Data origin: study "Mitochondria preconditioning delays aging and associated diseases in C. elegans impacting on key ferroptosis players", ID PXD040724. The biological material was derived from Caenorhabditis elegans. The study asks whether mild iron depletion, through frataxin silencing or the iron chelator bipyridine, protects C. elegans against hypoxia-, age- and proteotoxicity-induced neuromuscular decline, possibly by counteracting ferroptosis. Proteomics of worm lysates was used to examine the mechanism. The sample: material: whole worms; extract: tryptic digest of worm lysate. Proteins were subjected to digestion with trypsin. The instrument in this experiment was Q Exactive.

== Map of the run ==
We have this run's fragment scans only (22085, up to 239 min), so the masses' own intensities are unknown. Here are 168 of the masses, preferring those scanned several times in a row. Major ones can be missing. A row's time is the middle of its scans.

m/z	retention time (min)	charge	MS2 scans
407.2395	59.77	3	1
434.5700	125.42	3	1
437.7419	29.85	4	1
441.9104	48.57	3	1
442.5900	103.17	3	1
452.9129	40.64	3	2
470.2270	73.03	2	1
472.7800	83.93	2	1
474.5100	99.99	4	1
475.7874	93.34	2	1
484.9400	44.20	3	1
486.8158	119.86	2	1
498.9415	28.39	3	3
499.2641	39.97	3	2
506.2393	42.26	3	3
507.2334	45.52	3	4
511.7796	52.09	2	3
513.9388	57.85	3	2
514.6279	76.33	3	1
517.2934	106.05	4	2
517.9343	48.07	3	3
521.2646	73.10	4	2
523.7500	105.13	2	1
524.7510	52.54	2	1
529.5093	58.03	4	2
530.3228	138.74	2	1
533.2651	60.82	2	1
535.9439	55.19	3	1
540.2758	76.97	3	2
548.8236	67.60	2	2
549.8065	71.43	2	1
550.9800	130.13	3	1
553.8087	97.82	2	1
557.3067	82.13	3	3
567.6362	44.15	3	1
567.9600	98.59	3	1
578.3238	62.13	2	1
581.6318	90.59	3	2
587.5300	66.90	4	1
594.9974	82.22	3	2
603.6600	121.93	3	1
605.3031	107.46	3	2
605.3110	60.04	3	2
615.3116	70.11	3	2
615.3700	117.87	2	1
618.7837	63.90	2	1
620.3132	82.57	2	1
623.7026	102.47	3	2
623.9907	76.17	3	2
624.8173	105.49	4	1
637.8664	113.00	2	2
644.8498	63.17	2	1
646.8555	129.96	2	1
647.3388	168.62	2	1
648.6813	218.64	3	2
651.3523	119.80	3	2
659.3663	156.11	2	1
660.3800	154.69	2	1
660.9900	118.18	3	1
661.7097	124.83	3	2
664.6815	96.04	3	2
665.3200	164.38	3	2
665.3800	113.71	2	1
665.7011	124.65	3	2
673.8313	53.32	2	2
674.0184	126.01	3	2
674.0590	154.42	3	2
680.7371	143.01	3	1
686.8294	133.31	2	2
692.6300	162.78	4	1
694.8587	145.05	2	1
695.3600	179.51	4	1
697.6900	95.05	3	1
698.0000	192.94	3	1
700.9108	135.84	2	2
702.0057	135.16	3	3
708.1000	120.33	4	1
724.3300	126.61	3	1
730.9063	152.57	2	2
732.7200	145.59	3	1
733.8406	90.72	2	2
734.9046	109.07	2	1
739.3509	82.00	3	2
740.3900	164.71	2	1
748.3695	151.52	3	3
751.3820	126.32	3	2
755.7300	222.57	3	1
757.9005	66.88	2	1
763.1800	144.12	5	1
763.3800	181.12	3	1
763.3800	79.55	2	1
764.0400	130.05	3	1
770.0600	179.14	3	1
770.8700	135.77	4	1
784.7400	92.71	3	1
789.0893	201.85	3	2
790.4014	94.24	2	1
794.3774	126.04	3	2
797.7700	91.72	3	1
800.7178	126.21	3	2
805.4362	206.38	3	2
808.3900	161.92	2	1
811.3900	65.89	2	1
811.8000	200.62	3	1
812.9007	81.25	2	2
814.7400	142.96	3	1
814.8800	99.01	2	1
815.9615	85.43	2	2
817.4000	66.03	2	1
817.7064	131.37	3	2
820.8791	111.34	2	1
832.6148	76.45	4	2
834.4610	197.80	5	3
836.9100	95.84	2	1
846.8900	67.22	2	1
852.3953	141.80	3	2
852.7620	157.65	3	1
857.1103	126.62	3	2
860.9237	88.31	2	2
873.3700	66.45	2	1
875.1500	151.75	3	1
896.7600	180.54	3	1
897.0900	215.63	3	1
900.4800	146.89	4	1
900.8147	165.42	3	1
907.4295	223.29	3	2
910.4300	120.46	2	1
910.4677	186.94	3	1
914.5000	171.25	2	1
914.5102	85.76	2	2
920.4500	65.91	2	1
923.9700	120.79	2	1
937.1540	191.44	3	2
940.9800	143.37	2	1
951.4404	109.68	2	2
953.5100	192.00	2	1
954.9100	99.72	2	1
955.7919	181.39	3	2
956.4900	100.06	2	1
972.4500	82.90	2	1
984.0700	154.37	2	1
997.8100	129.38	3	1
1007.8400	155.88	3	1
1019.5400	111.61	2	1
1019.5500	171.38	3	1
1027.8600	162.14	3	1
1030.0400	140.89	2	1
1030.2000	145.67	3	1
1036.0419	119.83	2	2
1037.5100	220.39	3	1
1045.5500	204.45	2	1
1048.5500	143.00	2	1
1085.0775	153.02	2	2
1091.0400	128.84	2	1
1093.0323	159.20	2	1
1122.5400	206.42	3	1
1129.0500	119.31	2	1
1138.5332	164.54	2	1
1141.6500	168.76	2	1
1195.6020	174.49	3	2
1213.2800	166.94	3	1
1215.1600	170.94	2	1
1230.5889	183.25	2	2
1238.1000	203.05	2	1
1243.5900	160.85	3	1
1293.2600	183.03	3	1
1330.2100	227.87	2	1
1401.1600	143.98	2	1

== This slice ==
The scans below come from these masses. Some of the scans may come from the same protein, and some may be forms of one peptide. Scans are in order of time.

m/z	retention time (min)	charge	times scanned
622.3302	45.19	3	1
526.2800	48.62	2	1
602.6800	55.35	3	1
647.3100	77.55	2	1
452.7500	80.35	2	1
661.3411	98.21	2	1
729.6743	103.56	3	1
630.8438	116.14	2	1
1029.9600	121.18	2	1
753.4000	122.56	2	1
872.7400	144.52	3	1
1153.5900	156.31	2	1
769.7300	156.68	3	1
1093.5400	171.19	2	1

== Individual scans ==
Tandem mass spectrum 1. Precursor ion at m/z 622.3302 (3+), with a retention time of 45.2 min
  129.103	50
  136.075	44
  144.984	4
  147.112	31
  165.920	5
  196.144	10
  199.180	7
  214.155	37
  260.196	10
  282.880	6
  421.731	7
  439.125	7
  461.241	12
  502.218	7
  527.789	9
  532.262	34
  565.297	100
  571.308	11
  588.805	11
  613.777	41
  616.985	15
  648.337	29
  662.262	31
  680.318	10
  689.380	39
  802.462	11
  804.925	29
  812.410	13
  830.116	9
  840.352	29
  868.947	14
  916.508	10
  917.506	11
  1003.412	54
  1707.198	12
Top candidate: KEDVVGPSHNIAASEALK
Chance of being right: 0.90
From: Tripeptidyl-peptidase 2 (tpp-2, Q09541)
Peaks accounted for:
- 129.103: y1-18
- 147.112: y1
- 260.196: y2
- 532.262: b10^2
- 571.308: b5
- 588.805: b11^2
- 689.380: y7
- 802.462: y8
- 812.410: b8
- 868.947: y17^2
- 916.508: y9
- 917.506: y9 iso1

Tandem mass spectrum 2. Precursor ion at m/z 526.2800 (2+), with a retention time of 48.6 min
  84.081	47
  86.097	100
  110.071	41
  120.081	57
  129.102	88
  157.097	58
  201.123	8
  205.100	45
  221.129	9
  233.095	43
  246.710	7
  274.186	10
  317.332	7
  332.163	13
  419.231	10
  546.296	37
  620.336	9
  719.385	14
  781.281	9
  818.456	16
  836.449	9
Top candidate: TMVVTVDASK at M+1
Chance of being right: 0.85
From: Tripeptidyl-peptidase 2 (tpp-2, Q09541)
Peaks accounted for:
- 84.081: immonium K-17
- 129.102: y1-18
- 205.100: a2
- 233.095: b2
- 332.163: b3
- 620.336: y6
- 719.385: y7
- 818.456: y8

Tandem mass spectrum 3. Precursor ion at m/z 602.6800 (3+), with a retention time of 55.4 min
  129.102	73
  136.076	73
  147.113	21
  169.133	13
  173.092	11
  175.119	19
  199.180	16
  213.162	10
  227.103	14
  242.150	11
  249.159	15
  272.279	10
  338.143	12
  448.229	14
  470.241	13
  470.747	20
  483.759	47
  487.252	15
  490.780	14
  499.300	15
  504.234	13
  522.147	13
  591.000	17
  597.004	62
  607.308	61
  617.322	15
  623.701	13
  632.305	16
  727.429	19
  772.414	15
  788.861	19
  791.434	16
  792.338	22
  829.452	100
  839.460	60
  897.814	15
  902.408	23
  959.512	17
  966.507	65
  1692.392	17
Top candidate: KPTSISLIHGATNTPIR
Chance of being right: 0.90
From: Tripeptidyl-peptidase 2 (tpp-2, Q09541)
Peaks accounted for:
- 175.119: y1
- 483.759: y9^2
- 597.004: precursor-17^3
- 727.429: b7
- 829.452: y8
- 839.460: y16^2
- 966.507: y9

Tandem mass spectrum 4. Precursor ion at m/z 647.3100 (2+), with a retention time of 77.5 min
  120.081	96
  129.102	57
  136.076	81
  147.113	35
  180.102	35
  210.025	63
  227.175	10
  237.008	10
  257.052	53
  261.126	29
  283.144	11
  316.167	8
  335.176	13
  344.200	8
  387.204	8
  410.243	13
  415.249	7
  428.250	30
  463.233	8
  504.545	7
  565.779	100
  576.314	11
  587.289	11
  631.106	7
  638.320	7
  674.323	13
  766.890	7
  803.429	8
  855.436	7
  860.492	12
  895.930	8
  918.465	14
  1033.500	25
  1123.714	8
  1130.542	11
Top candidate: YPDDQVLQGMK
Chance of being right: 0.99
From: Tripeptidyl-peptidase 2 (tpp-2, Q09541)
Peaks accounted for:
- 129.102: y1-18
- 136.076: immonium Y
- 147.113: y1
- 261.126: b2
- 335.176: y3
- 463.233: y4
- 565.779: y10^2
- 576.314: y5
- 803.429: y7
- 918.465: y8
- 1033.500: y9
- 1130.542: y10

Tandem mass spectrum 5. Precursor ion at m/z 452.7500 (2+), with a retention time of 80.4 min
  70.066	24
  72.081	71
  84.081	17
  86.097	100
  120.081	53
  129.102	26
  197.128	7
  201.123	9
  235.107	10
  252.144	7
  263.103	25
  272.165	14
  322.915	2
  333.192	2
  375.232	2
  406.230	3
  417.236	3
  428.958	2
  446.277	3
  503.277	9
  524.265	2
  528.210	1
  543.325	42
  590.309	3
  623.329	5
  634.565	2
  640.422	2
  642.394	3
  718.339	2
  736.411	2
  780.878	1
Top candidate: FDVPASLR
Chance of being right: 0.99
From: Tripeptidyl-peptidase 2 (tpp-2, Q09541)
Peaks accounted for:
- 70.066: immonium P
- 72.081: immonium V
- 86.097: immonium L/I
- 120.081: immonium F
- 197.128: VP internal
- 201.123: SL internal
- 235.107: a2
- 263.103: b2
- 272.165: y5^2
- 375.232: y3
- 446.277: y4
- 543.325: y5
- 642.394: y6

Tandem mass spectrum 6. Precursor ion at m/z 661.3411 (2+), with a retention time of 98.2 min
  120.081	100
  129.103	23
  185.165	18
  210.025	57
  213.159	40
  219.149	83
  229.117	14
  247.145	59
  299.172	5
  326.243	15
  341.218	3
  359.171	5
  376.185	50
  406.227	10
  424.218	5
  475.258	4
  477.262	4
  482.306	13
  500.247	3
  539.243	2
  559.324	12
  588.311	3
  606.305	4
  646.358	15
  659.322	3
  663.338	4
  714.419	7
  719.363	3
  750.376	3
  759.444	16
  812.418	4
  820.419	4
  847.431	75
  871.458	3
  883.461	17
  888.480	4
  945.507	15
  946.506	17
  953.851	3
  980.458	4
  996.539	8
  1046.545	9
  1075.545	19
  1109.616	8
Top candidate: FVEVPSWATSAK
Chance of being right: 0.99
From: Tripeptidyl-peptidase 2 (tpp-2, Q09541)
Peaks accounted for:
- 120.081: immonium F
- 129.103: y1-18
- 219.149: a2
- 229.117: VE internal
- 247.145: b2
- 359.171: WAT internal
- 376.185: b3
- 406.227: y4
- 424.218: y8^2
- 475.258: b4
- 477.262: y5
- 663.338: y6
- 750.376: y7
- 847.431: y8
- 946.506: y9
- 1075.545: y10

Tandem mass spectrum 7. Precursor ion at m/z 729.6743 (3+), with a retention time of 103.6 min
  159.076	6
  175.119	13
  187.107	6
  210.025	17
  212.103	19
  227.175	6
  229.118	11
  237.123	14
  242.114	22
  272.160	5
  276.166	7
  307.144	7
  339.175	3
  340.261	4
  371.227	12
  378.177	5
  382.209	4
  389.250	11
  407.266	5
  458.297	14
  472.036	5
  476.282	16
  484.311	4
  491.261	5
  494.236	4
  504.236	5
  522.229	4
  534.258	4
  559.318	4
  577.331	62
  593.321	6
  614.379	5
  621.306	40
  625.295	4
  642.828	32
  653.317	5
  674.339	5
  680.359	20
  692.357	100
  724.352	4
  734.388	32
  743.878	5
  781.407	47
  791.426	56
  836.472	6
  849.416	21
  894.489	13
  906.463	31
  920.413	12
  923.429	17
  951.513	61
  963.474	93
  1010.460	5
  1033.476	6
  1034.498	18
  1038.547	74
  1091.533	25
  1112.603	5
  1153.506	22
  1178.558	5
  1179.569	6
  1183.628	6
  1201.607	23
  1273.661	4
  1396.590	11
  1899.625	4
Top candidate: KMFDVIDC[Carbamidomethyl]SGAGDVDTSITR
Chance of being right: 0.99
From: Tripeptidyl-peptidase 2 (tpp-2, Q09541)
Peaks accounted for:
- 175.119: y1
- 229.118: ID internal
- 276.166: y2
- 389.250: y3
- 476.282: y4
- 559.318: y5-18
- 577.331: y5
- 621.306: b5
- 674.339: y6-18
- 692.357: y6
- 734.388: b6
- 791.426: y7
- 849.416: b7
- 963.474: y9
- 1034.498: y10
- 1091.533: y11
- 1153.506: b10
- 1178.558: y12
- 1179.569: y12 iso1
- 1396.590: b13

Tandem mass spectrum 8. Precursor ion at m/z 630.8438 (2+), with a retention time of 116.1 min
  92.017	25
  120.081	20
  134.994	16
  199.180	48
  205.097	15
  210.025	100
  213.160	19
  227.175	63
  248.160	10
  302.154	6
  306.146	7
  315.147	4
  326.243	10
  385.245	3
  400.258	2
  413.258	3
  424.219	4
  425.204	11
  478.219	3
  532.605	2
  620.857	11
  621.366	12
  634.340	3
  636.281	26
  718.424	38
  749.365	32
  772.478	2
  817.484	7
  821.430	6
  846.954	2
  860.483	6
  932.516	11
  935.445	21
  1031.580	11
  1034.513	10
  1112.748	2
Top candidate: LLVWLSADDTK
Chance of being right: 0.99
From: Tripeptidyl-peptidase 2 (tpp-2, Q09541)
Peaks accounted for:
- 199.180: a2
- 227.175: b2
- 248.160: y2
- 326.243: b3
- 636.281: y6
- 749.365: y7
- 935.445: y8
- 1034.513: y9

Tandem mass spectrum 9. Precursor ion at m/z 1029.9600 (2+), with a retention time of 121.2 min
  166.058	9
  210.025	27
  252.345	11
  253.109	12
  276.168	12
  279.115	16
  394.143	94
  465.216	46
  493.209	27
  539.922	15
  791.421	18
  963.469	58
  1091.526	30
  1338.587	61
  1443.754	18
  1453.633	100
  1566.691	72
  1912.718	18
Against scan 7, the neutral mass is about 128.10 Da lighter. The peaks in common include scan 7's y2, y7, y9 and y11. Shifted by that mass: scan 7's b5 to 493.209 (b4 here).
Top candidate: MFDVIDC[Carbamidomethyl]SGAGDVDTSITR
Chance of being right: 0.99
From: Tripeptidyl-peptidase 2 (tpp-2, Q09541)
Peaks accounted for:
- 276.168: y2
- 279.115: b2
- 394.143: b3
- 465.216: a4
- 493.209: b4
- 791.421: y7
- 963.469: y9
- 1091.526: y11
- 1338.587: y13
- 1566.691: y15

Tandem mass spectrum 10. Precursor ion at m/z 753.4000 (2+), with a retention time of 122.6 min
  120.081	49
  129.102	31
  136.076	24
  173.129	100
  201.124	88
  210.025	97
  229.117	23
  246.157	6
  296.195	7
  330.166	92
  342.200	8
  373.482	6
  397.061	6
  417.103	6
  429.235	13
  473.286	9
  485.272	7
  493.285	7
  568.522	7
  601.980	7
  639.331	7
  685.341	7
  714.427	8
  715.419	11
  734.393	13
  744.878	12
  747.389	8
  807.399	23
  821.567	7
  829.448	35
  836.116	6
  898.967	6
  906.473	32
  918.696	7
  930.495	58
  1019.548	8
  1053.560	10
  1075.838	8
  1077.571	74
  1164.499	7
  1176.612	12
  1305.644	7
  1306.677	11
Top candidate: SIEVFTDQLNLAR
Chance of being right: 0.99
From: FYVE-type domain-containing protein (rabn-5, Q19088)
Peaks accounted for:
- 120.081: immonium F
- 173.129: a2
- 201.124: b2
- 229.117: EV internal
- 246.157: y2
- 330.166: b3
- 342.200: IEV internal
- 429.235: b4
- 473.286: y4
- 714.427: y6
- 829.448: y7
- 930.495: y8
- 1077.571: y9

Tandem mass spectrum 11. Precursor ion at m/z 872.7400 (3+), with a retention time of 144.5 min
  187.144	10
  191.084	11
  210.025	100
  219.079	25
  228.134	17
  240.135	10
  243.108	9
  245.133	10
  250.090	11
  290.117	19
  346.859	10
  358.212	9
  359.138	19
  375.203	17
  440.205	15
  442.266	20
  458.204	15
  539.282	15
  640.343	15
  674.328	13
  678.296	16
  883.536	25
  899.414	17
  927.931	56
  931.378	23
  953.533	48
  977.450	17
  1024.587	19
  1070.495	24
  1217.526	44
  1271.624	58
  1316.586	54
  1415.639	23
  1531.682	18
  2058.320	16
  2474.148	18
Top candidate: SMASVADVGPVADVVTWHDGEMWR at M+1
Chance of being right: 0.90
From: Tripeptidyl-peptidase 2 (tpp-2, Q09541)
Peaks accounted for:
- 191.084: a2
- 219.079: b2
- 290.117: b3
- 359.138: b4-18
- 458.204: b5-18
- 678.296: y5
- 899.414: y15^2
- 927.931: y16^2
- 977.450: y17^2
- 1070.495: y19^2
- 1217.526: y9
- 1316.586: y10
- 1415.639: y11

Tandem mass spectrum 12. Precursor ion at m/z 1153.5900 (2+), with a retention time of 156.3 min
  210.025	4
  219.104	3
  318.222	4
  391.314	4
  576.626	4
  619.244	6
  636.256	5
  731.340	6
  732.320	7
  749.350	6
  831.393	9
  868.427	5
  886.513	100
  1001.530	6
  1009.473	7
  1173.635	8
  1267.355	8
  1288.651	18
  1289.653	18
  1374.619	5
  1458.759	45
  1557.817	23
Top candidate: GANYTEIVGIDTADPSLGPIFR
Chance of being right: 0.90
From: Tripeptidyl-peptidase 2 (tpp-2, Q09541)
Peaks accounted for:
- 619.244: b6-17
- 636.256: b6
- 731.340: b7-18
- 732.320: b7-17
- 749.350: b7
- 831.393: b8-17
- 886.513: y8
- 1001.530: y9
- 1173.635: y11
- 1288.651: y12
- 1289.653: y12 iso1
- 1458.759: y14
- 1557.817: y15

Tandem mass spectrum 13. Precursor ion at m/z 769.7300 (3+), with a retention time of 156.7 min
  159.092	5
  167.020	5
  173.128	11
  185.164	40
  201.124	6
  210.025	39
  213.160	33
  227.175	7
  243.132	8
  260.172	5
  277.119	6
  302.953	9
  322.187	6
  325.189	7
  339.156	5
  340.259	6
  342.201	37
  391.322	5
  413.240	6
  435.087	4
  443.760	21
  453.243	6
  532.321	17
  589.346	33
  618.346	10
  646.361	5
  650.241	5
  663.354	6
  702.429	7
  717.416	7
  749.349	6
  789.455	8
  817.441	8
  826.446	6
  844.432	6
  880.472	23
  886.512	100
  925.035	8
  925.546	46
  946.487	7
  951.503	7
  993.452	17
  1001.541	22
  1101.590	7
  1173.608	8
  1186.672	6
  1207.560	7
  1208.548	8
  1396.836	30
Top candidate: GANYTEIVGIDTADPSLGPIFR at M+1
Chance of being right: 0.90
From: Tripeptidyl-peptidase 2 (tpp-2, Q09541)
Peaks accounted for:
- 322.187: y2
- 342.201: EIV internal
- 443.760: y8^2
- 532.321: y4
- 589.346: y5
- 702.429: y6
- 749.349: b7
- 789.455: y7
- 886.512: y8
- 1001.541: y9

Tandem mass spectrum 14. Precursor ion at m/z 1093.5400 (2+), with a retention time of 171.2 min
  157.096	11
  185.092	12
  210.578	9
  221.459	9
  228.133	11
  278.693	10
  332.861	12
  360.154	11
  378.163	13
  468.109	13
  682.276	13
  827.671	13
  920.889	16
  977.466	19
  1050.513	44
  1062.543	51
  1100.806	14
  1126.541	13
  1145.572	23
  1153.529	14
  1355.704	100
Top candidate: NNKYFYPLPAQIIDGM[Oxidation]ER at M+1
Chance of being right: 0.40
Runners-up: NN[Deamidated]KYFYPLPAQIIDGM[Oxidation]ER (0.10); N[Deamidated]NKYFYPLPAQIIDGM[Oxidation]ER (0.10)
From: Thioredoxin domain-containing protein (txdc-12.2, Q9N5S7), if the peptide is right
Peaks accounted for (first sequence):
- 977.466: y8
- 1145.572: y10
- 1355.704: y12

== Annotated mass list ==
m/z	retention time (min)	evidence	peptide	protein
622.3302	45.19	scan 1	KEDVVGPSHNIAASEALK	tpp-2
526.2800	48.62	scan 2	TMVVTVDASK at M+1	tpp-2
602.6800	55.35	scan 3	KPTSISLIHGATNTPIR	tpp-2
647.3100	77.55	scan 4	YPDDQVLQGMK	tpp-2
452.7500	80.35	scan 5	FDVPASLR	tpp-2
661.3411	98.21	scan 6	FVEVPSWATSAK	tpp-2
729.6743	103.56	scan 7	KMFDVIDC[Carbamidomethyl]SGAGDVDTSITR	tpp-2
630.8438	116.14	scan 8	LLVWLSADDTK	tpp-2
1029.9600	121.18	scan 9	MFDVIDC[Carbamidomethyl]SGAGDVDTSITR	tpp-2
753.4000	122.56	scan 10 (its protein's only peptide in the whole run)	SIEVFTDQLNLAR	rabn-5 (rests on one peptide)
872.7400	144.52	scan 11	SMASVADVGPVADVVTWHDGEMWR at M+1	tpp-2
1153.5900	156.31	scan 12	GANYTEIVGIDTADPSLGPIFR	tpp-2
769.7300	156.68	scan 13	GANYTEIVGIDTADPSLGPIFR at M+1	tpp-2
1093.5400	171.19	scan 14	NNKYFYPLPAQIIDGM[Oxidation]ER at M+1 (only a guess)	txdc-12.2, if the peptide is right

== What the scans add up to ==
- Scans 1, 2, 3, 4, 5, 6, 7, 8, 9, 11, 12 and 13: 11 peptides of Tripeptidyl-peptidase 2 (tpp-2, Q09541). These scans cover residues 112-131, 183-200, 234-257, 653-662, 666-687, 718-729, 812-828, 950-960, 1225-1232 and 1290-1300 of its 1374 residues.